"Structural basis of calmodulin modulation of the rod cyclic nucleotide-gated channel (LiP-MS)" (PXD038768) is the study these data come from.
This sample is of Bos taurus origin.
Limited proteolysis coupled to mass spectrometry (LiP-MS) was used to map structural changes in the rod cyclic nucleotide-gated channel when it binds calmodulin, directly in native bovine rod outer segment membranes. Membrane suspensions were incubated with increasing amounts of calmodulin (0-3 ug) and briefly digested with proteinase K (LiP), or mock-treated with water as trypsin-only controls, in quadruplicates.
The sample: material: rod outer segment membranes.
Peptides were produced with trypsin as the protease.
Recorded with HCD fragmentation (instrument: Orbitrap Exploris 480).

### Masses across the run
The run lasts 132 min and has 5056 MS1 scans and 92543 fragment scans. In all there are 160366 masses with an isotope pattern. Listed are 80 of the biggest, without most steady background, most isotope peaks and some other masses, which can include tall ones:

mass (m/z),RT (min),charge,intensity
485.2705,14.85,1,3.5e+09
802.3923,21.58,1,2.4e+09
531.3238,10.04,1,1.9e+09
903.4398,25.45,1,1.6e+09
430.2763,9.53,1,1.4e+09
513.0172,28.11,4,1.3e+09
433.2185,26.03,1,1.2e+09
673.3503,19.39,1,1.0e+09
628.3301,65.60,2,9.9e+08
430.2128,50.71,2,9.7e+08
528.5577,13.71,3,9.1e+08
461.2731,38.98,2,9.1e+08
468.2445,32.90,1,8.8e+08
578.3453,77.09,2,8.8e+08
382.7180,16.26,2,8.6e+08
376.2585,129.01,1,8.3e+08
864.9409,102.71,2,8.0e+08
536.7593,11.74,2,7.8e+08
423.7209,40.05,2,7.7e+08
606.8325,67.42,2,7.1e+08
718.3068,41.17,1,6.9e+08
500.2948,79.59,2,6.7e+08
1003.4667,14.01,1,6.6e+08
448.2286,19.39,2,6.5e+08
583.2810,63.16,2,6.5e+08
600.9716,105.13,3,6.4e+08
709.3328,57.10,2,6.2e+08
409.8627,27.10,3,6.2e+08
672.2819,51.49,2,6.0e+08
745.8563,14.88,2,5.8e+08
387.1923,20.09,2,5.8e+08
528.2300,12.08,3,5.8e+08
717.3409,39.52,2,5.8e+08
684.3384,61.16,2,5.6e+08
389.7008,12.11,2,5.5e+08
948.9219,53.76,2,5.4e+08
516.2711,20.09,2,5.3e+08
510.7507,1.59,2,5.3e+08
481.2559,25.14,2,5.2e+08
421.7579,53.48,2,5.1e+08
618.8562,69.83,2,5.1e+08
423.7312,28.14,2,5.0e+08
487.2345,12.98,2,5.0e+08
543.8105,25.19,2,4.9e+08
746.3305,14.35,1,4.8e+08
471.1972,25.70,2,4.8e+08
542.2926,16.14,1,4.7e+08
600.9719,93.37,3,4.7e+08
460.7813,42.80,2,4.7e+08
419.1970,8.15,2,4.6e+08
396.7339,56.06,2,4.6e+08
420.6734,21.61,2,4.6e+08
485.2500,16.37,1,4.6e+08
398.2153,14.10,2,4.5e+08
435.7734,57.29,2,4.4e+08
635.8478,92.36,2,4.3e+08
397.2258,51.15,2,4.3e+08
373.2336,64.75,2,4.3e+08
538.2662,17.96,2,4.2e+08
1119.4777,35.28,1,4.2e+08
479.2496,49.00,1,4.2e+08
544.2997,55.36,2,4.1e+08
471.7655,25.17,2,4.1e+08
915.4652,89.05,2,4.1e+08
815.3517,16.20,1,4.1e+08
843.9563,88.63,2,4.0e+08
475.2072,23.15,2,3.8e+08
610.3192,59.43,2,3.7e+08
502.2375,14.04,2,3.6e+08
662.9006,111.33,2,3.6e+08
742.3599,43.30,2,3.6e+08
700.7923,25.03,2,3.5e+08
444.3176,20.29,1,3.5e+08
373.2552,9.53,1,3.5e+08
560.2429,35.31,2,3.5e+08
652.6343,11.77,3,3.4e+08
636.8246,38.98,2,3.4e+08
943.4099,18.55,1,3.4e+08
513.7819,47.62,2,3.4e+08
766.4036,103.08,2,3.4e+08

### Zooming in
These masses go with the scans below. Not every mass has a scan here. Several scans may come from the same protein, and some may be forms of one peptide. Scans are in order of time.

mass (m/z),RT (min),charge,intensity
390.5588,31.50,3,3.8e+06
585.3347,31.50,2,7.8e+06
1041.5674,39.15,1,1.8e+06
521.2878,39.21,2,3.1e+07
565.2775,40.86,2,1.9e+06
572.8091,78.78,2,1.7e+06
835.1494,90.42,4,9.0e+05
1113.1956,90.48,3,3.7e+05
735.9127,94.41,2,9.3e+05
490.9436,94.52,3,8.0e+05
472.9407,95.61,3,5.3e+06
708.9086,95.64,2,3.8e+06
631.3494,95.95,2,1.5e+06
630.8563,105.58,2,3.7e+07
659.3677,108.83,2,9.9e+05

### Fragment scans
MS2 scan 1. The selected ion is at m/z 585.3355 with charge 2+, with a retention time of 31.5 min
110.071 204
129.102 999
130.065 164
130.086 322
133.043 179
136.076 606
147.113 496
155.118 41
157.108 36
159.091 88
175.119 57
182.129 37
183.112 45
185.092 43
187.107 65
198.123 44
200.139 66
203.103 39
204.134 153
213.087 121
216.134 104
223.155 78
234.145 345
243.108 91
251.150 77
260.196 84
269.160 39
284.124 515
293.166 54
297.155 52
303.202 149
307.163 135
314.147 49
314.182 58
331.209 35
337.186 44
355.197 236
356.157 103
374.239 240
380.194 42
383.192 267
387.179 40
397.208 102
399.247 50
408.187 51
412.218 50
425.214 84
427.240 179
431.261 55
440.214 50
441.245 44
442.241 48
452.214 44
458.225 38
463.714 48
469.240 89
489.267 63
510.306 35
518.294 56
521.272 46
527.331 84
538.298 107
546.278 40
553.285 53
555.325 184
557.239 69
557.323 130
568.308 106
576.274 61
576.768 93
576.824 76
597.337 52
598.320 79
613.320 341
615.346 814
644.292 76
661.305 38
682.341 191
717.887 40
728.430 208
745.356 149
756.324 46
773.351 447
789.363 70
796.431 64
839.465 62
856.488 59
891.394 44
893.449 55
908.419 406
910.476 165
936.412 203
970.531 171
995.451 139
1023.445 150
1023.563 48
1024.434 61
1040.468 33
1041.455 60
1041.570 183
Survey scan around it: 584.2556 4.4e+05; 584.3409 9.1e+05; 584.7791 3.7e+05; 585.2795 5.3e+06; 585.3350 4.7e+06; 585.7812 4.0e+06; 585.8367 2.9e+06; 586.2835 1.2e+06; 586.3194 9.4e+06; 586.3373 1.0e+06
Fragment matches: y1+ at 147.113 | y2+ at 260.196 | y3+ at 374.239 | y4+ at 431.261 | y5+ at 518.294 | y6+ at 615.346 | y7+ at 728.430 | y8+ at 856.488 | y9+ at 970.531 | y10+ at 1041.570 | b2+ at 200.139 | b3+ at 314.182 | b4+ at 442.241 | b5+ at 555.325 | b8+ at 796.431 | b9+ at 910.476 | b10+ at 1023.563 | y1-H2O+ at 129.102 | y1-NH3+ at 130.086 | y6-H2O+ at 597.337 | y6-NH3+ at 598.320 | y8-NH3+ at 839.465 | b2-H2O+ at 182.129 | b2-NH3+ at 183.112 | b3-NH3+ at 297.155 | b4-NH3+ at 425.214 | b5-NH3+ at 538.298 | b5-H2O++ at 269.160 | b9-NH3+ at 893.449 | a5+ at 527.331 | parent-NH3++ at 576.824 | internal-ANQ at 314.147 | internal-LPSG at 355.197 | internal-PSGN at 356.157 | internal-PSGNL at 469.240
Match: KANQLPSGNLK
ID confidence: very high, 99%
Competing matches: none
Probably mixed in: RAQAWC(+57.02)YSK/2 at m/z 585.28, with y2+ at 234.145 | y3+ at 397.208 | b4+ at 427.240 | y4+ at 557.239 | b5+ at 613.320 | b6+ at 773.351 | b7+ at 936.412 | b8+ at 1023.445

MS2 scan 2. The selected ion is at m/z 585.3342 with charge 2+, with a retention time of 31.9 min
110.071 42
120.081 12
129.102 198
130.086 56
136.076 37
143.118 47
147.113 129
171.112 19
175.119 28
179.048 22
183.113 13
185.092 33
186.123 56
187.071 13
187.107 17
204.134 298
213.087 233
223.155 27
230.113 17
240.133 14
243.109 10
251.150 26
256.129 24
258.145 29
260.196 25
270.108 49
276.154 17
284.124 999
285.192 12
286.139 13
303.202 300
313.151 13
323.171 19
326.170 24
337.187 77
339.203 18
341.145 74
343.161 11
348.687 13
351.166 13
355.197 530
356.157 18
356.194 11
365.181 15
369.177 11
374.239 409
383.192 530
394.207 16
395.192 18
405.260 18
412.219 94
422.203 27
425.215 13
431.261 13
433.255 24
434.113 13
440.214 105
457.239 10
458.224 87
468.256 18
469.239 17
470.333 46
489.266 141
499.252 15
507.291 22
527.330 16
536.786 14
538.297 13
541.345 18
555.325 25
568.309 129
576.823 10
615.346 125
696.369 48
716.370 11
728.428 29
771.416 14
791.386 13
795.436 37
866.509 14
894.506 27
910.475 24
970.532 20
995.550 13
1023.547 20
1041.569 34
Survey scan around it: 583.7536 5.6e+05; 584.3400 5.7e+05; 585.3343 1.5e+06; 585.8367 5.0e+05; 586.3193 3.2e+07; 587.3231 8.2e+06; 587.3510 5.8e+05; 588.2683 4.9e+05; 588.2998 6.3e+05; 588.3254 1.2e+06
Same precursor as scan 1 and at about the same time. The peaks in common include that scan's y1+, y2+, y3+, y4+, y6+, y7+, y9+ and y10+.
Fragment matches: y1+ at 147.113 | y2+ at 260.196 | y3+ at 374.239 | y4+ at 431.261 | y6+ at 615.346 | y7+ at 728.428 | y9+ at 970.532 | y10+ at 1041.569 | b5+ at 555.325 | b9+ at 910.475 | y1-H2O+ at 129.102 | y1-NH3+ at 130.086 | b2-NH3+ at 183.113 | b4-NH3+ at 425.215 | b5-NH3+ at 538.297 | a5+ at 527.330 | parent-NH3++ at 576.823
Match: KANQLPSGNLK
ID confidence: very high, 99%
Competing matches: none

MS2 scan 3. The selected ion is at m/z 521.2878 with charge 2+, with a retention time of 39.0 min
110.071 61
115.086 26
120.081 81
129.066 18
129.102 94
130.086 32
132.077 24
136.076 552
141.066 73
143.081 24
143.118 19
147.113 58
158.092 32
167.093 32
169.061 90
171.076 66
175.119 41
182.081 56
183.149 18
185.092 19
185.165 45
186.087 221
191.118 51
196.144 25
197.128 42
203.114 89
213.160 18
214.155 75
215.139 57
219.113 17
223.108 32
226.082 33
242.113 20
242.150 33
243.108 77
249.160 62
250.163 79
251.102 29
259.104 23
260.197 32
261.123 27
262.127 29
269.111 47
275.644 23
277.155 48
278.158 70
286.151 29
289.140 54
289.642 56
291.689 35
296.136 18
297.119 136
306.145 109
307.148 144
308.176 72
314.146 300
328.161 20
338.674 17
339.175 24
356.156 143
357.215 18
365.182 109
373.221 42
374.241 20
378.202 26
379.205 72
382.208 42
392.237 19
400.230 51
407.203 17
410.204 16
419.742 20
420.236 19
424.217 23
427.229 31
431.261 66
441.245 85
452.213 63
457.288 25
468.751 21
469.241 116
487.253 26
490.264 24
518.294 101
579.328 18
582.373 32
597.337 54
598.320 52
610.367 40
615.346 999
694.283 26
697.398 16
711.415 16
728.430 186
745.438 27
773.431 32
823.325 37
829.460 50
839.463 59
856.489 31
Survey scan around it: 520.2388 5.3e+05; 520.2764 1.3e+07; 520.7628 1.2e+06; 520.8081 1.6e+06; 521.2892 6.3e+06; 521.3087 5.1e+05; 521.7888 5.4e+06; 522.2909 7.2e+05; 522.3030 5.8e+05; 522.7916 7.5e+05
Compared with scan 2, the neutral mass is about 128.09 Da lighter. The peaks in common include scan 2's y1+, y2+, y3+, y4+, y6+ and y7+. Shifted by that mass: that scan's b5+ to 427.229 (b4+ here).
Fragment matches: y1+ at 147.113 | y2+ at 260.197 | y3+ at 374.241 | y4+ at 431.261 | y5+ at 518.294 | y6+ at 615.346 | y6++ at 308.176 | y7+ at 728.430 | y8+ at 856.489 | b2+ at 186.087 | b3+ at 314.146 | b4+ at 427.229 | y1-H2O+ at 129.102 | y1-NH3+ at 130.086 | y3-NH3+ at 357.215 | y6-H2O+ at 597.337 | y6-NH3+ at 598.320 | y8-NH3+ at 839.463 | y8-H2O++ at 419.742 | y8-NH3++ at 420.236 | b2-NH3+ at 169.061 | b3-H2O+ at 296.136 | b3-NH3+ at 297.119 | b4-NH3+ at 410.204 | a2+ at 158.092 | a3+ at 286.151 | internal-PS at 185.092 | internal-QL-CO at 214.155 | internal-PSG at 242.113 | internal-QL at 242.150 | internal-NQ at 243.108 | internal-SGN at 259.104 | internal-PSGN at 356.156 | internal-PSGNL at 469.241
Match: ANQLPSGNLK
ID confidence: very high, 99%
Competing matches: none

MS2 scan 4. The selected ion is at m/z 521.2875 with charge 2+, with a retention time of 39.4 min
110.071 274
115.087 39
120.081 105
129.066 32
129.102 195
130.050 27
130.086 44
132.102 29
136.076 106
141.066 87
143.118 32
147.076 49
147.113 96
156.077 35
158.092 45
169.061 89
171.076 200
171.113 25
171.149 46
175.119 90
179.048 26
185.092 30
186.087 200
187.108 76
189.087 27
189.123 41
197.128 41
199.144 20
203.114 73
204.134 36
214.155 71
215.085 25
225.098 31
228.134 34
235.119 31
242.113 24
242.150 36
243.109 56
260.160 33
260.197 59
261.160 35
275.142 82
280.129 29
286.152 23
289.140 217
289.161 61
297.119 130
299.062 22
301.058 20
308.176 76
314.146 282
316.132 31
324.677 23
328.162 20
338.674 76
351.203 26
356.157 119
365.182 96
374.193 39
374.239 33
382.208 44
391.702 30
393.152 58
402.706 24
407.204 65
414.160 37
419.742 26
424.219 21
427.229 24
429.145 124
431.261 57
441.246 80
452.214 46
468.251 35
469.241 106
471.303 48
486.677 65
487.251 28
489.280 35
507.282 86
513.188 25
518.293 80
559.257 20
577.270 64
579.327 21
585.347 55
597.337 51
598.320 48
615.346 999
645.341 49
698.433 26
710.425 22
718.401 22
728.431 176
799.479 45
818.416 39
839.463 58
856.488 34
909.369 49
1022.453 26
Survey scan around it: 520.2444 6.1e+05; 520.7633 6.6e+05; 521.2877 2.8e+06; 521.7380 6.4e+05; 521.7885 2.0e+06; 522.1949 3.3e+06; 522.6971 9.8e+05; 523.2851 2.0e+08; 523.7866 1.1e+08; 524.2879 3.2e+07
Same precursor as scan 3 and at about the same time. Recurring here: that scan's y2+, y3+, y4+, y5+, y6+, y6++, y7+ and y8+.
Fragment matches: y1+ at 147.113 | y2+ at 260.197 | y3+ at 374.239 | y4+ at 431.261 | y5+ at 518.293 | y6+ at 615.346 | y6++ at 308.176 | y7+ at 728.431 | y8+ at 856.488 | b2+ at 186.087 | b3+ at 314.146 | b4+ at 427.229 | y1-H2O+ at 129.102 | y1-NH3+ at 130.086 | y6-H2O+ at 597.337 | y6-NH3+ at 598.320 | y7-H2O+ at 710.425 | y8-NH3+ at 839.463 | y8-H2O++ at 419.742 | b2-NH3+ at 169.061 | b3-NH3+ at 297.119 | a2+ at 158.092 | a3+ at 286.152 | internal-PSG at 242.113 | internal-PSGN at 356.157 | internal-PSGNL at 469.241
Match: ANQLPSGNLK
ID confidence: very high, 99%
Competing matches: none

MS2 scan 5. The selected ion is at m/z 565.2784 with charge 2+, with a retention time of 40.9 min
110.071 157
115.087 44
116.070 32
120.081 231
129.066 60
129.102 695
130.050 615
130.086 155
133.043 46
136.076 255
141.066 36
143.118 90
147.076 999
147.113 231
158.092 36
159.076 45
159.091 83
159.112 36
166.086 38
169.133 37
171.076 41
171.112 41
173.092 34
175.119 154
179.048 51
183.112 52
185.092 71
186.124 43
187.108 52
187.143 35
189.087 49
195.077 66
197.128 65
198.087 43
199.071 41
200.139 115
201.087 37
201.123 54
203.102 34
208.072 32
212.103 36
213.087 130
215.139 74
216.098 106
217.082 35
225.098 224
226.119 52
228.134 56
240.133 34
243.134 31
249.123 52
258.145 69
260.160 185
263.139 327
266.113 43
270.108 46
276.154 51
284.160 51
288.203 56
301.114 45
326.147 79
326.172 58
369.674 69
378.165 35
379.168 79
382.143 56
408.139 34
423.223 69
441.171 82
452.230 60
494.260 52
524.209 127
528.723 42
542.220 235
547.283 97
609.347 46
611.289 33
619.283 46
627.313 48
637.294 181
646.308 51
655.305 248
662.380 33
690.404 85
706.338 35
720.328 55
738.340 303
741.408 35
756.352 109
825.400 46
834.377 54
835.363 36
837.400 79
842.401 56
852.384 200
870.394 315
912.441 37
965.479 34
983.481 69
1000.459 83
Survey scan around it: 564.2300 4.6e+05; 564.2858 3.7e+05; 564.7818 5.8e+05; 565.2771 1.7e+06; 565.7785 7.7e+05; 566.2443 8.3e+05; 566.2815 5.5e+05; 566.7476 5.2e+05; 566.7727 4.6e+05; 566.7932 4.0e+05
Fragment matches: y1+ at 147.076 | y2+ at 260.160 | b2+ at 225.098 | b3+ at 326.147 | b4+ at 441.171 | b5+ at 542.220 | b6+ at 655.305 | b7+ at 756.352 | b8+ at 870.394 | b9+ at 983.481 | y1-H2O+ at 129.066 | y1-NH3+ at 130.050 | y2-NH3+ at 243.134 | b5-H2O+ at 524.209 | b6-H2O+ at 637.294 | b7-H2O+ at 738.340 | b7-H2O++ at 369.674 | b8-H2O+ at 852.384 | a6+ at 627.313 | a8+ at 842.401 | internal-TL-CO at 187.143 | internal-TD-CO at 189.087 | internal-TL-H2O at 197.128 | internal-TN-H2O at 198.087 | internal-TD-H2O at 199.071 | internal-NI-CO at 200.139 | internal-TL at 215.139 | internal-TN at 216.098 | internal-TD at 217.082 | internal-NI at 228.134 | imm. H at 110.071
Match: SHTDTLTNIQ
ID confidence: very high, 99%
Competing matches: none

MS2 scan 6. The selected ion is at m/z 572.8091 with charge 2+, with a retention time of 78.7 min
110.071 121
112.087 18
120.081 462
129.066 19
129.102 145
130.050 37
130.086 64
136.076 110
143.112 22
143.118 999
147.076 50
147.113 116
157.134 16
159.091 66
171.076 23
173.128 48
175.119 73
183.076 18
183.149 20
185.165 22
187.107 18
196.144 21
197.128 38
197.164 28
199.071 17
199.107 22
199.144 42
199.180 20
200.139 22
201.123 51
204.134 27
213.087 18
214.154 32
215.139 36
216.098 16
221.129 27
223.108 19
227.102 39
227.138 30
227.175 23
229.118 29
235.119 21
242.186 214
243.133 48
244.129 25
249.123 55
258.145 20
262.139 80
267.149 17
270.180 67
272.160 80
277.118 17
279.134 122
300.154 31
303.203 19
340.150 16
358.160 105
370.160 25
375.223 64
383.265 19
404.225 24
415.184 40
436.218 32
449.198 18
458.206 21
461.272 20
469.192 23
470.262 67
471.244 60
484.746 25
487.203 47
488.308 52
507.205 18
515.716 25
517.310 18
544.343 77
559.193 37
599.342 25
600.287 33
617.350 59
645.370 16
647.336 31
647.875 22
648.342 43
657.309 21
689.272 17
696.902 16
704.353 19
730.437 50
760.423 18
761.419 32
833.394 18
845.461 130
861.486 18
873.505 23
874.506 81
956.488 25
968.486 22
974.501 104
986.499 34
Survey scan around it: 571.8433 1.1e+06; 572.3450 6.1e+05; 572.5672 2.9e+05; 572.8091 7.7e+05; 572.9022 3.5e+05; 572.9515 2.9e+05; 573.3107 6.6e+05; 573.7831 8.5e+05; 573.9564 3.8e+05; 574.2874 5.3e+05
Fragment matches: y1+ at 147.113 | y2+ at 262.139 | y3+ at 375.223 | y4+ at 488.308 | y5+ at 617.350 | y6+ at 730.437 | y7+ at 845.461 | y8+ at 974.501 | b2+ at 300.154 | b3+ at 415.184 | b5+ at 657.309 | y1-H2O+ at 129.102 | y1-NH3+ at 130.086 | y2-H2O+ at 244.129 | y5-H2O+ at 599.342 | y8-H2O+ at 956.488 | a1+ at 143.118 | a2+ at 272.160 | internal-EDI-H2O at 340.150 | internal-EDI at 358.160 | internal-DIEL at 471.244 | internal-EDIE at 487.203
Match: (+57.02)-IEDIELLDK
ID confidence: high, 90%
Competing matches: none

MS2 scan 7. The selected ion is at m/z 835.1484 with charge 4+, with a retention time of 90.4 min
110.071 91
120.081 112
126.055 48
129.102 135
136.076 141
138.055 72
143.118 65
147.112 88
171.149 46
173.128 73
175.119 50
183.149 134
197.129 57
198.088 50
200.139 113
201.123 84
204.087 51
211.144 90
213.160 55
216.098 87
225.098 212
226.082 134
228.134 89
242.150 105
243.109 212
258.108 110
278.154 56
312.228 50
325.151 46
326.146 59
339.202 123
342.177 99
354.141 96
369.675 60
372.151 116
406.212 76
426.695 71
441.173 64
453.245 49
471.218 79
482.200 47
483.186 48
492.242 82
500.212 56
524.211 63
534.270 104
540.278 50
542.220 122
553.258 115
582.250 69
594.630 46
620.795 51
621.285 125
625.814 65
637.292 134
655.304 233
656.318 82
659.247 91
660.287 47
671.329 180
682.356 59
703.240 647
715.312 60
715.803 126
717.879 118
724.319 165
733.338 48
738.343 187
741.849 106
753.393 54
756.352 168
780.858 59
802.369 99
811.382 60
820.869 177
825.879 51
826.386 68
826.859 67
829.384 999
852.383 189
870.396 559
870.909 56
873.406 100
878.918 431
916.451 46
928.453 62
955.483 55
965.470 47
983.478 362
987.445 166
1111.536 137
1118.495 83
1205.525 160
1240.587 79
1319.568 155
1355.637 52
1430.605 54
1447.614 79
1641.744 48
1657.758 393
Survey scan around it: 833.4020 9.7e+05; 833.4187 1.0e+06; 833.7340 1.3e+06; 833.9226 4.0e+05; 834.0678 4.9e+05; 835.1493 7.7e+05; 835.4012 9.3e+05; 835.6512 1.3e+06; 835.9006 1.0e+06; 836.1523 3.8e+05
Compared with scan 5, the neutral mass is about 2208.02 Da heavier. Recurring here: that scan's b2+, b3+, b4+, b5+, b6+, b7+, b8+ and b9+.
Fragment matches: y1+ at 147.112 | y2+ at 278.154 | y3+ at 406.212 | y4+ at 534.270 | y5+ at 671.329 | y6+ at 802.369 | y7+ at 873.406 | y8+ at 987.445 | y9+ at 1118.495 | y10+ at 1205.525 | y11+ at 1319.568 | y11++ at 660.287 | y12+ at 1447.614 | y12++ at 724.319 | y13++ at 780.858 | y14+ at 1657.758 | y14++ at 829.384 | y14+++ at 553.258 | y15++ at 878.918 | y16++ at 928.453 | b2+ at 225.098 | b3+ at 326.146 | b4+ at 441.173 | b5+ at 542.220 | b6+ at 655.304 | b7+ at 756.352 | b8+ at 870.396 | b9+ at 983.478 | b9++ at 492.242 | b10+ at 1111.536 | b11+ at 1240.587 | b11++ at 620.795 | b13++ at 741.849 | y1-H2O+ at 129.102 | y12-NH3+ at 1430.605 | y12-H2O++ at 715.312 | y12-NH3++ at 715.803 | y14-NH3++ at 820.869 | b5-H2O+ at 524.211 | b6-H2O+ at 637.292 | b7-H2O+ at 738.343 | b7-H2O++ at 369.675 | b8-H2O+ at 852.383 | b8-H2O++ at 426.695 | b9-H2O+ at 965.470 | b13-NH3++ at 733.338 | a9+ at 955.483 | internal-PL-CO at 183.149 | internal-VP at 197.129 | internal-TN-H2O at 198.088 | internal-NI-CO at 200.139 | internal-PL at 211.144 | internal-TN at 216.098 | internal-NI at 228.134 | internal-IQ at 242.150 | internal-NQ at 243.109 | internal-QE at 258.108 | internal-PLQ at 339.202 | internal-NQV at 342.177 | internal-HTD at 354.141 | internal-QEN at 372.151 | internal-PLQN at 453.245 | internal-ENQV at 471.218 | internal-QENQ at 500.212 | internal-PLQNS at 540.278 | imm. H at 110.071
Match: SHTDTLTNIQENQVVPLQNSMNAMHQQMK
ID confidence: very high, 99%
Competing matches: none

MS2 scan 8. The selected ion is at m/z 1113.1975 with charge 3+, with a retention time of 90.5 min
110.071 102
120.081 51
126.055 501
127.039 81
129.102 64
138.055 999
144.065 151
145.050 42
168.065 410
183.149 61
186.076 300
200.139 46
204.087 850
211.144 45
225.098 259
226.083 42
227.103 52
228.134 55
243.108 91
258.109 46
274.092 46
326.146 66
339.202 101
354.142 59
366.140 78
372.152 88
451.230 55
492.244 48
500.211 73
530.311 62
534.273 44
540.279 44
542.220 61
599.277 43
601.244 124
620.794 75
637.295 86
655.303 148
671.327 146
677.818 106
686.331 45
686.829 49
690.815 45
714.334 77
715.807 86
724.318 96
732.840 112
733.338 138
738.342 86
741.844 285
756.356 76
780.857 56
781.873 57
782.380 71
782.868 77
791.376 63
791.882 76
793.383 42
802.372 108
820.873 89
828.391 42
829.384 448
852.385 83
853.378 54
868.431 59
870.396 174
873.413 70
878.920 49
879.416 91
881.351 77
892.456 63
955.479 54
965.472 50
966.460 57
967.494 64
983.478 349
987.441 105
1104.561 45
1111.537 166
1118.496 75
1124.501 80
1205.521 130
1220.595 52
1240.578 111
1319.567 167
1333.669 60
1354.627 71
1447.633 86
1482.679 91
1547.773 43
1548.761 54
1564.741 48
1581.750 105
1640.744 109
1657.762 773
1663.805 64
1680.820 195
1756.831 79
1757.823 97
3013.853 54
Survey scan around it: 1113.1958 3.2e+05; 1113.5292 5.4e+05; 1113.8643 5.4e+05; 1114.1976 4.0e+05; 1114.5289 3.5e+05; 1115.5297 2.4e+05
Same neutral mass as scan 7, at another charge and at about the same time. Shared peaks include scan 7's y10+, y11+, y12+, y12++, y13++, y14+, y14++ and y15++.
Fragment matches: y4+ at 534.273 | y5+ at 671.327 | y6+ at 802.372 | y7+ at 873.413 | y8+ at 987.441 | y9+ at 1118.496 | y10+ at 1205.521 | y11+ at 1319.567 | y12+ at 1447.633 | y12++ at 724.318 | y13++ at 780.857 | y14+ at 1657.762 | y14++ at 829.384 | y15+ at 1756.831 | y15++ at 878.920 | b2+ at 225.098 | b3+ at 326.146 | b5+ at 542.220 | b6+ at 655.303 | b7+ at 756.356 | b8+ at 870.396 | b9+ at 983.478 | b9++ at 492.244 | b10+ at 1111.537 | b11+ at 1240.578 | b11++ at 620.794 | b12+ at 1354.627 | b12++ at 677.818 | b13+ at 1482.679 | b13++ at 741.844 | b14+ at 1581.750 | b14++ at 791.376 | b15+ at 1680.820 | y1-H2O+ at 129.102 | y12-NH3++ at 715.807 | y14-NH3+ at 1640.744 | y14-NH3++ at 820.873 | b6-H2O+ at 637.295 | b7-H2O+ at 738.342 | b8-H2O+ at 852.385 | b8-NH3+ at 853.378 | b9-H2O+ at 965.472 | b9-NH3+ at 966.460 | b13-H2O++ at 732.840 | b13-NH3++ at 733.338 | b14-NH3+ at 1564.741 | b14-H2O++ at 782.380 | b14-NH3++ at 782.868 | b15-NH3+ at 1663.805 | a9+ at 955.479 | internal-PL-CO at 183.149 | internal-NI-CO at 200.139 | internal-PL at 211.144 | internal-NI at 228.134 | internal-NQ at 243.108 | internal-QE at 258.109 | internal-PLQ at 339.202 | internal-HTD at 354.142 | internal-QEN at 372.152 | internal-QENQ at 500.211 | internal-PLQNS at 540.279 | imm. H at 110.071 | b14++ M+1 at 791.882 | y15++ M+1 at 879.416 | y15+ M+1 at 1757.823
Match: SHTDTLTNIQENQVVPLQNSMNAMHQQMK
ID confidence: very high, 99%
Competing matches: none

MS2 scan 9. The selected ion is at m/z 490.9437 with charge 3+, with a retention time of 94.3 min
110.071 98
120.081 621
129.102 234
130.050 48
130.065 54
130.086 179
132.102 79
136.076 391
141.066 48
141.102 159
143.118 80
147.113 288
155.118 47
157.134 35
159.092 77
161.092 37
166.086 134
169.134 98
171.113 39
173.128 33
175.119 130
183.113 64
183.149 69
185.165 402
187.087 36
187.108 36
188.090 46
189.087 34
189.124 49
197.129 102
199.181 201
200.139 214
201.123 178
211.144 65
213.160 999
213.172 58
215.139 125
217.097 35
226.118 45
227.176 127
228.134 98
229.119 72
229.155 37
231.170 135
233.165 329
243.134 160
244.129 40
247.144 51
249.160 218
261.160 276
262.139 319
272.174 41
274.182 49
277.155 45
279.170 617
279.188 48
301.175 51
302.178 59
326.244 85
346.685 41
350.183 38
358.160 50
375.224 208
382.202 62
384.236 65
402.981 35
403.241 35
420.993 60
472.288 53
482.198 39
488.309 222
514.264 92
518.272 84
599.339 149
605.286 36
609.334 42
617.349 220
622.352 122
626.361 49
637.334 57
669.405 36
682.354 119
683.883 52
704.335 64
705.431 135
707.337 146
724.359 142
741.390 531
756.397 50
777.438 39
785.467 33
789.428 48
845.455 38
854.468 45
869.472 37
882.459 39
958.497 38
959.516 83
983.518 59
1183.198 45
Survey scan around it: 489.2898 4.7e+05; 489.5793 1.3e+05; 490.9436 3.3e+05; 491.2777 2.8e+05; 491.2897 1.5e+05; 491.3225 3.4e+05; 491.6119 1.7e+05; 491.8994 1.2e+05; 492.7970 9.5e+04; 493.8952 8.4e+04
Relative to scan 6, the neutral mass is about 326.21 Da heavier. The peaks in common include that scan's y1+, y2+, y3+, y4+, y5+ and y7+. Moved by the same mass: that scan's b2+ to 626.361 (b5+ here), b3+ to 741.390 (b6+ here), b5+ to 983.518 (b8+ here).
Fragment matches: y1+ at 147.113 | y2+ at 262.139 | y3+ at 375.224 | y4+ at 488.309 | y5+ at 617.349 | y7+ at 845.455 | y10++ at 622.352 | b2+ at 228.134 | b3+ at 384.236 | b4++ at 249.160 | b5+ at 626.361 | b6+ at 741.390 | b7+ at 854.468 | b8+ at 983.518 | y1-H2O+ at 129.102 | y1-NH3+ at 130.086 | y2-H2O+ at 244.129 | y5-H2O+ at 599.339 | b5-NH3+ at 609.334 | b6-NH3+ at 724.359 | a2+ at 200.139 | internal-IED at 358.160 | internal-RIED at 514.264
Match: NIRIEDIELLDK
ID confidence: very high, 99%
Competing matches: none

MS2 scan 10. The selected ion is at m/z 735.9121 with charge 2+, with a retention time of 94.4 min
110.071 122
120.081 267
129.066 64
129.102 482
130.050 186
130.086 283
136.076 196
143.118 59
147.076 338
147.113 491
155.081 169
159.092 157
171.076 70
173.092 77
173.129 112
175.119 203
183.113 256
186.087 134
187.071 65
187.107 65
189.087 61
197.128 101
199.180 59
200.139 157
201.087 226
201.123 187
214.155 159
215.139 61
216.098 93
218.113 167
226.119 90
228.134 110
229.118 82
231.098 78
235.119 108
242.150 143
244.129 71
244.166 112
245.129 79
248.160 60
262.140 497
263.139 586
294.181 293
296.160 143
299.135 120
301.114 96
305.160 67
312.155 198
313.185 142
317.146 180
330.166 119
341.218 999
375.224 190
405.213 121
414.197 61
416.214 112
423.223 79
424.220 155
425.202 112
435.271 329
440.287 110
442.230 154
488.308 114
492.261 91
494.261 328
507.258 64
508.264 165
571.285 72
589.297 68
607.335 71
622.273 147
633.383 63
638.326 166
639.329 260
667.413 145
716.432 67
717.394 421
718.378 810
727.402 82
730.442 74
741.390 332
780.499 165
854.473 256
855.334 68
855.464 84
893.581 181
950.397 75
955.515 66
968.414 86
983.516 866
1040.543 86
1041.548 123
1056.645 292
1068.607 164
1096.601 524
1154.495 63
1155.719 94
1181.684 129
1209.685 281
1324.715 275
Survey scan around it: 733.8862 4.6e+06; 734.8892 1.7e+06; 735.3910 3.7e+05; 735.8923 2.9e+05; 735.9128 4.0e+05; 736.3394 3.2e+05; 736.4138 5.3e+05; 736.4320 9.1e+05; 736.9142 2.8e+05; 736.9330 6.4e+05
Same neutral mass as scan 9, in a different charge state and at about the same time. Recurring here: that scan's b2+, b6+, b7+, b8+, y1+, y2+, y3+ and y4+.
Fragment matches: y1+ at 147.113 | y2+ at 262.140 | y3+ at 375.224 | y4+ at 488.308 | b2+ at 228.134 | b6+ at 741.390 | b7+ at 854.473 | b8+ at 983.516 | b8++ at 492.261 | b9+ at 1096.601 | b10+ at 1209.685 | b11+ at 1324.715 | y1-H2O+ at 129.102 | y1-NH3+ at 130.086 | y2-H2O+ at 244.129 | a2+ at 200.139 | a8+ at 955.515 | a9+ at 1068.607 | a10+ at 1181.684 | parent-NH3++ at 727.402
Match: NIRIEDIELLDK
ID confidence: very high, 99%
Competing matches: none

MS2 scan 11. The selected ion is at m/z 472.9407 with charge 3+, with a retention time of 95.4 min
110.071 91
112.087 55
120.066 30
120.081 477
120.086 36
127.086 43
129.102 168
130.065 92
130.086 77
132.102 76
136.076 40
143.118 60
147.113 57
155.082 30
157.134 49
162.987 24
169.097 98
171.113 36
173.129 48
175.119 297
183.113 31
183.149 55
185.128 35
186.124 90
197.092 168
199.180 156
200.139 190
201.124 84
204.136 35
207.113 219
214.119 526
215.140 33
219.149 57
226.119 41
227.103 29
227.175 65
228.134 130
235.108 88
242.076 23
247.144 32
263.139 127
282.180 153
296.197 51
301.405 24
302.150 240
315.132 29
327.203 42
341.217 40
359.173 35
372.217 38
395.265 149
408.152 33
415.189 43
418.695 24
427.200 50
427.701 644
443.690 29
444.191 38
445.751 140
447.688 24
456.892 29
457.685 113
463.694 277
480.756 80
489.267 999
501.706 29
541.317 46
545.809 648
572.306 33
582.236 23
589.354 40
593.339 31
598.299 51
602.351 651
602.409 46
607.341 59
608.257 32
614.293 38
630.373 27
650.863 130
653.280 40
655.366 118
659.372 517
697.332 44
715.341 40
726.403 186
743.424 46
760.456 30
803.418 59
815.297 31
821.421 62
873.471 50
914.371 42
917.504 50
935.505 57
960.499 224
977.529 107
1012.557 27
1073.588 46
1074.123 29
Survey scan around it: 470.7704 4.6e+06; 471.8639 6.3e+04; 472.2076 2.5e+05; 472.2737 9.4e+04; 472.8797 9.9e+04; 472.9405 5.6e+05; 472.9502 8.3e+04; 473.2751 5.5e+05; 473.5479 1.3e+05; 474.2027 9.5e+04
Fragment matches: y1+ at 175.119 | y6+ at 743.424 | y6++ at 372.217 | y7++ at 445.751 | y8+ at 977.529 | y8++ at 489.267 | y9++ at 545.809 | y10++ at 602.351 | y11++ at 659.372 | b2+ at 214.119 | b3+ at 327.203 | y4-NH3+ at 541.317 | y5-NH3+ at 655.366 | y6-NH3+ at 726.403 | y7-NH3+ at 873.471 | y8-NH3+ at 960.499 | y8-NH3++ at 480.756 | y9-NH3+ at 1073.588 | y11-NH3++ at 650.863 | b2-NH3+ at 197.092 | a2+ at 186.124 | internal-IS-CO at 173.129 | internal-IS-H2O at 183.113 | internal-LI-CO at 199.180 | internal-NL-CO at 200.139 | internal-IS at 201.124 | internal-SF-CO at 207.113 | internal-LI at 227.175 | internal-NL at 228.134 | internal-SF at 235.108 | internal-NLI at 341.217 | imm. R-NH3 at 112.087 | imm. F at 120.081
Match: VNLISFANNLRR
ID confidence: very high, 99%
Competing matches: none

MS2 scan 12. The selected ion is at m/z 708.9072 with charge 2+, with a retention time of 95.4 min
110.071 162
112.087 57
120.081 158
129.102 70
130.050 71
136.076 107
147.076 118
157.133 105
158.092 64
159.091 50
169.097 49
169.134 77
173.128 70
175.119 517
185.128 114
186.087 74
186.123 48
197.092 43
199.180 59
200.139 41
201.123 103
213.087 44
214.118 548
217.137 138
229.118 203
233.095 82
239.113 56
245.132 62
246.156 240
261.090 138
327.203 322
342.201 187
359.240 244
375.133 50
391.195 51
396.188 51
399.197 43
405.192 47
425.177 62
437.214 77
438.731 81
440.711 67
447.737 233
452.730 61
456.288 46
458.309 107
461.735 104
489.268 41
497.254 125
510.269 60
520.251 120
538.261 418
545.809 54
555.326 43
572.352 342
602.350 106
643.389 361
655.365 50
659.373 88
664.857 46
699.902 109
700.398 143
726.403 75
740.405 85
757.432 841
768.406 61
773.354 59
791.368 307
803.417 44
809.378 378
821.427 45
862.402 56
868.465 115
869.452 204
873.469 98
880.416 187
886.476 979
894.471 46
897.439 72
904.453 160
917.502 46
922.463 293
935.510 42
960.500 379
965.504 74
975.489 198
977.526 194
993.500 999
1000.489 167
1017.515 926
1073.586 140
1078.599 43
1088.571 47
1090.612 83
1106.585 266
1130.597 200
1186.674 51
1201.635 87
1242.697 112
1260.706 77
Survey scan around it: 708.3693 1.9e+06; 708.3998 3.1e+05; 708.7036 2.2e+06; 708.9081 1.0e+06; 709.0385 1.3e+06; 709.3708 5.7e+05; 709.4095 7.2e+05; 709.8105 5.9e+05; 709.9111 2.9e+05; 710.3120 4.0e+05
The same neutral mass as scan 11, at another charge and at about the same time. Shared peaks include scan 11's b2+, b3+, y1+, y8+, y8++, y9++, y10++ and y11++.
Fragment matches: y1+ at 175.119 | y8+ at 977.526 | y8++ at 489.268 | y9+ at 1090.612 | y9++ at 545.809 | y10++ at 602.350 | y11++ at 659.373 | b2+ at 214.118 | b3+ at 327.203 | b11+ at 1242.697 | y1-NH3+ at 158.092 | y5-NH3+ at 655.365 | y6-NH3+ at 726.403 | y7-NH3+ at 873.469 | y8-NH3+ at 960.500 | y9-NH3+ at 1073.586 | y10-NH3+ at 1186.674 | b2-NH3+ at 197.092 | a2+ at 186.123 | parent-H2O++ at 699.902 | parent-NH3++ at 700.398 | imm. R-NH3 at 112.087 | imm. F at 120.081
Match: VNLISFANNLRR
ID confidence: high, 90%
Competing matches: none

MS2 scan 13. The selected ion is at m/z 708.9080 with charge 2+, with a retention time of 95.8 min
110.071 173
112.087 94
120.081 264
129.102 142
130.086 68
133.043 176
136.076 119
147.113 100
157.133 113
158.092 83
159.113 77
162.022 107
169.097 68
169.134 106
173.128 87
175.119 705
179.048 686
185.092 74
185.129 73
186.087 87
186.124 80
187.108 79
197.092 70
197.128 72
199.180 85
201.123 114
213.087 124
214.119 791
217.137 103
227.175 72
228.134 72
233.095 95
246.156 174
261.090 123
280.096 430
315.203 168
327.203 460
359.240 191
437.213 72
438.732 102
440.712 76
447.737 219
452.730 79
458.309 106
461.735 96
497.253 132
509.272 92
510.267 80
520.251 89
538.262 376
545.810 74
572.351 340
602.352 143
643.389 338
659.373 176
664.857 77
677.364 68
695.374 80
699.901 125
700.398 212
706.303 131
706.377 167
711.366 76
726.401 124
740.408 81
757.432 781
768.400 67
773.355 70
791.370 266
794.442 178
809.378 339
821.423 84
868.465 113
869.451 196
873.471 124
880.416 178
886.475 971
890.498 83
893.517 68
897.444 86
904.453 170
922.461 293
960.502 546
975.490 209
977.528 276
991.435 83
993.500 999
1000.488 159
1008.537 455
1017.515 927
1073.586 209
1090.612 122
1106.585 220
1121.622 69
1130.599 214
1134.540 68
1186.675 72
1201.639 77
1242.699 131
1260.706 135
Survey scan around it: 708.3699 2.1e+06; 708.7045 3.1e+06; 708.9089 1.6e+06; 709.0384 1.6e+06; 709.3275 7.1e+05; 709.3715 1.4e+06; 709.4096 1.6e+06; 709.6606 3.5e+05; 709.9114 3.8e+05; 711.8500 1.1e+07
The same neutral mass as scan 11, in a different charge state and at about the same time. Shared peaks include scan 11's b2+, b3+, y1+, y8+, y9++, y10++ and y11++.
Fragment matches: y1+ at 175.119 | y7+ at 890.498 | y8+ at 977.528 | y9+ at 1090.612 | y9++ at 545.810 | y10++ at 602.352 | y11++ at 659.373 | b2+ at 214.119 | b3+ at 327.203 | b11+ at 1242.699 | y1-NH3+ at 158.092 | y6-NH3+ at 726.401 | y7-NH3+ at 873.471 | y8-NH3+ at 960.502 | y9-NH3+ at 1073.586 | y10-NH3+ at 1186.675 | b2-NH3+ at 197.092 | a2+ at 186.124 | parent-H2O++ at 699.901 | parent-NH3++ at 700.398 | imm. R-NH3 at 112.087 | imm. F at 120.081
Match: VNLISFANNLRR
ID confidence: very high, 99%
Competing matches: none

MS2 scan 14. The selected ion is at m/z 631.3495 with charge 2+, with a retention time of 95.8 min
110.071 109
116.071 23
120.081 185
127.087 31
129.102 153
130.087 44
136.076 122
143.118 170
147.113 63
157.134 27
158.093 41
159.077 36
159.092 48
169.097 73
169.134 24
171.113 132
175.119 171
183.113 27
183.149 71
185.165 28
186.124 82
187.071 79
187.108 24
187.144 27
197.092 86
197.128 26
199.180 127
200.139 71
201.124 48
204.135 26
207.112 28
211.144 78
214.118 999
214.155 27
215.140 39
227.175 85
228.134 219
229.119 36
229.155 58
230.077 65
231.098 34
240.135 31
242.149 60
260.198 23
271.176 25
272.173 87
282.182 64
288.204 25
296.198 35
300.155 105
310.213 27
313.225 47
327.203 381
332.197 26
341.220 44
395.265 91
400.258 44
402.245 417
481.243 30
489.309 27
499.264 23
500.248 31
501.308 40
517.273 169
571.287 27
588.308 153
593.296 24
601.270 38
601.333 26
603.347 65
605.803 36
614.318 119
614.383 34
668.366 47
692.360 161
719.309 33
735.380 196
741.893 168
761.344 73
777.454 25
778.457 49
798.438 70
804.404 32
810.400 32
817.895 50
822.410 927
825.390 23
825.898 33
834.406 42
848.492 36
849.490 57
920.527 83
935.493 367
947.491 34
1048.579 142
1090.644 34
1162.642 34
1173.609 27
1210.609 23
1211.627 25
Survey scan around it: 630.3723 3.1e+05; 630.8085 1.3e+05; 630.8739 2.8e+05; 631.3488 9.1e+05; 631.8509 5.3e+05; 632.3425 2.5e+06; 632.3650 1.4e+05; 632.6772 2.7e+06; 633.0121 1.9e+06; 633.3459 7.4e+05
Relative to scan 12, the neutral mass is about 155.12 Da lighter. The peaks in common include that scan's b2+, b3+ and y1+. Moved by the same mass: that scan's y8+ to 822.410 (y7+ here), y9+ to 935.493 (y8+ here).
Fragment matches: y1+ at 175.119 | y2+ at 288.204 | y3+ at 402.245 | y4+ at 517.273 | y5+ at 588.308 | y6+ at 735.380 | y7+ at 822.410 | y8+ at 935.493 | y9+ at 1048.579 | b2+ at 214.118 | b3+ at 327.203 | y1-NH3+ at 158.093 | y2-NH3+ at 271.176 | y4-H2O+ at 499.264 | y4-NH3+ at 500.248 | y5-NH3+ at 571.287 | y7-H2O+ at 804.404 | b2-NH3+ at 197.092 | a2+ at 186.124 | internal-AN(+0.98)-CO at 159.077 | internal-IS-H2O at 183.113 | internal-AN(+0.98) at 187.071 | internal-LI-CO at 199.180 | internal-NL-CO at 200.139 | internal-IS at 201.124 | internal-LI at 227.175 | internal-NL at 228.134 | internal-N(+0.98)N at 230.077 | internal-NLI at 341.220 | imm. F at 120.081
Match: VNLISFAN(+0.98)NLR
ID confidence: high, 95%
Competing matches: none

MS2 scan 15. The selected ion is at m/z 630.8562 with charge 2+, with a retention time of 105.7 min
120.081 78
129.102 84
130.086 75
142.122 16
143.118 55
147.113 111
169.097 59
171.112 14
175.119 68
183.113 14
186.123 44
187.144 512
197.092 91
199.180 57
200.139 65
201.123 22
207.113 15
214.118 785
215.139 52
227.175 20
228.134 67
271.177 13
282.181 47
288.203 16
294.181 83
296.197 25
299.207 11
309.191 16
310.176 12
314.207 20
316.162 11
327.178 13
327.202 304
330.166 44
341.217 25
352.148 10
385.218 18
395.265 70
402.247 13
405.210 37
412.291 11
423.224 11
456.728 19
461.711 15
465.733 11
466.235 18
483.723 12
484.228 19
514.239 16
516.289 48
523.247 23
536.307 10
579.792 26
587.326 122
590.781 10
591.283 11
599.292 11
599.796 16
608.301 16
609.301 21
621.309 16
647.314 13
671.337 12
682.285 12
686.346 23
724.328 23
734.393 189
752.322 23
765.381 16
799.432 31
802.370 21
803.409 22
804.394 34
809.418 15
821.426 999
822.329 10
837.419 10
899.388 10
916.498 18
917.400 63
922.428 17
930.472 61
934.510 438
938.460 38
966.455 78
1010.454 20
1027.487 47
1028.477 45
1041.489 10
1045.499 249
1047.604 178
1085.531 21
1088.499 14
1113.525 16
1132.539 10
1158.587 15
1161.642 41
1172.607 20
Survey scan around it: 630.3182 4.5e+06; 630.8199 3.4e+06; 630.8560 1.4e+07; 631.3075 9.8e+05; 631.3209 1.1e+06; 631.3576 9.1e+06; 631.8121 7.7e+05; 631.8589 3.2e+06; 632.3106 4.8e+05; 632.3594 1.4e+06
Against scan 14, this peptide measures about 0.99 Da lighter. The peaks in common include scan 14's b2+, b3+, y1+, y2+ and y3+. Moved by the same mass: that scan's y4+ to 516.289, y5+ to 587.326, y6+ to 734.393, y7+ to 821.426, y8+ to 934.510.
Fragment matches: y1+ at 175.119 | y2+ at 288.203 | y3+ at 402.247 | y4+ at 516.289 | y5+ at 587.326 | y6+ at 734.393 | y7+ at 821.426 | y8+ at 934.510 | y10+ at 1161.642 | b2+ at 214.118 | b3+ at 327.202 | y2-NH3+ at 271.177 | y3-NH3+ at 385.218 | y7-H2O+ at 803.409 | y7-NH3+ at 804.394 | y8-H2O+ at 916.498 | b2-NH3+ at 197.092 | b3-H2O+ at 309.191 | b3-NH3+ at 310.176 | a2+ at 186.123 | a3+ at 299.207 | internal-IS-H2O at 183.113 | internal-LI-CO at 199.180 | internal-NL-CO at 200.139 | internal-IS at 201.123 | internal-LI at 227.175 | internal-NL at 228.134 | internal-LIS-H2O at 296.197 | internal-LIS at 314.207 | internal-NLI at 341.217 | imm. F at 120.081
Match: VNLISFANNLR
ID confidence: very high, 99%
Competing matches: none

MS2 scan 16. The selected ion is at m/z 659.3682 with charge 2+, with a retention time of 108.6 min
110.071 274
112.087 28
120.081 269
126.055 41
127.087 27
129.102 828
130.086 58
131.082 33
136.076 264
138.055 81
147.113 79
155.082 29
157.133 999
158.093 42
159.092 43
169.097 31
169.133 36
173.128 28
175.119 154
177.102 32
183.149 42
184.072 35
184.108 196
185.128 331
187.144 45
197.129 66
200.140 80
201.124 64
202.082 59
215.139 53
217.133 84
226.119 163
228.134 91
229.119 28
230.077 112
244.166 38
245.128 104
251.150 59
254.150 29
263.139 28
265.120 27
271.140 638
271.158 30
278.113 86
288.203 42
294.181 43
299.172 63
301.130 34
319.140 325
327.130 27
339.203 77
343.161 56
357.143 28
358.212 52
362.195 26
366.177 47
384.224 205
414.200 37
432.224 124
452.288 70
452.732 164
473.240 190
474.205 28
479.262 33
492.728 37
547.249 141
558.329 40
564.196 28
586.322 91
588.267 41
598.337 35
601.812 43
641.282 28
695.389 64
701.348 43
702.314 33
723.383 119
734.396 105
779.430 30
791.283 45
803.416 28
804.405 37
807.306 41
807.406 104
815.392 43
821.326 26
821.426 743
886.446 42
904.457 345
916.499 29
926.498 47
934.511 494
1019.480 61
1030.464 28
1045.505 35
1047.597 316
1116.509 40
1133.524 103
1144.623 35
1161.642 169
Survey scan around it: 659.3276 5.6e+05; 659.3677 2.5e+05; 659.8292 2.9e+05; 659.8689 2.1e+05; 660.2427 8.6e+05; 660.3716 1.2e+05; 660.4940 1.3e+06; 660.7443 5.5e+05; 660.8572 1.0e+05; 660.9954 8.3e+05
Relative to scan 15, this peptide measures about 57.02 Da heavier. Recurring here: scan 15's y1+, y2+, y6+, y7+, y8+ and y10+. Moved by the same mass: that scan's b2+ to 271.140, b3+ to 384.224.
Fragment matches: y1+ at 175.119 | y2+ at 288.203 | y6+ at 734.396 | y7+ at 821.426 | y8+ at 934.511 | y9+ at 1047.597 | y10+ at 1161.642 | b2+ at 271.140 | b3+ at 384.224 | y1-NH3+ at 158.093 | y7-H2O+ at 803.416 | y7-NH3+ at 804.405 | a1+ at 129.102 | imm. R-NH3 at 112.087 | imm. F at 120.081
Match: (+57.02)-VNLISFANNLR
ID confidence: high, 85%
Competing matches: anything else (very low, 15%)

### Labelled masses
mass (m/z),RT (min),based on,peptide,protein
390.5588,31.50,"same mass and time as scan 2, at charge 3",KANQLPSGNLK,Prominin-1 (E9LZ03)
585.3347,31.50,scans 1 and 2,KANQLPSGNLK,Prominin-1 (E9LZ03)
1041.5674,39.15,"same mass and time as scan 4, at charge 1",ANQLPSGNLK,Prominin-1 (E9LZ03)
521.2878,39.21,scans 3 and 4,ANQLPSGNLK,Prominin-1 (E9LZ03)
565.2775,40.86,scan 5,SHTDTLTNIQ,Prominin-1 (E9LZ03)
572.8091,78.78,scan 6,(+57.02)-IEDIELLDK,Prominin-1 (E9LZ03)
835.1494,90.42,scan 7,SHTDTLTNIQENQVVPLQNSMNAMHQQMK,Prominin-1 (E9LZ03)
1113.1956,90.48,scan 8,SHTDTLTNIQENQVVPLQNSMNAMHQQMK,Prominin-1 (E9LZ03)
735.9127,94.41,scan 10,NIRIEDIELLDK,Prominin-1 (E9LZ03)
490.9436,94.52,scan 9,NIRIEDIELLDK,Prominin-1 (E9LZ03)
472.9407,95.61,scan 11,VNLISFANNLRR,Prominin-1 (E9LZ03)
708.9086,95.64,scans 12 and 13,VNLISFANNLRR,Prominin-1 (E9LZ03)
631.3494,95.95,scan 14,VNLISFAN(+0.98)NLR,Prominin-1 (E9LZ03)
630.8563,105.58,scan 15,VNLISFANNLR,Prominin-1 (E9LZ03)
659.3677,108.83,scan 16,(+57.02)-VNLISFANNLR,Prominin-1 (E9LZ03)

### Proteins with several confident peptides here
- Scans 1, 2, 3, 4, 5, 6, 7, 8, 9, 10, 11, 12, 13, 14, 15 and 16: 8 peptides of Prominin-1 (E9LZ03). These scans cover residues 602-613, 646-668 and 673-701 of its 879 residues.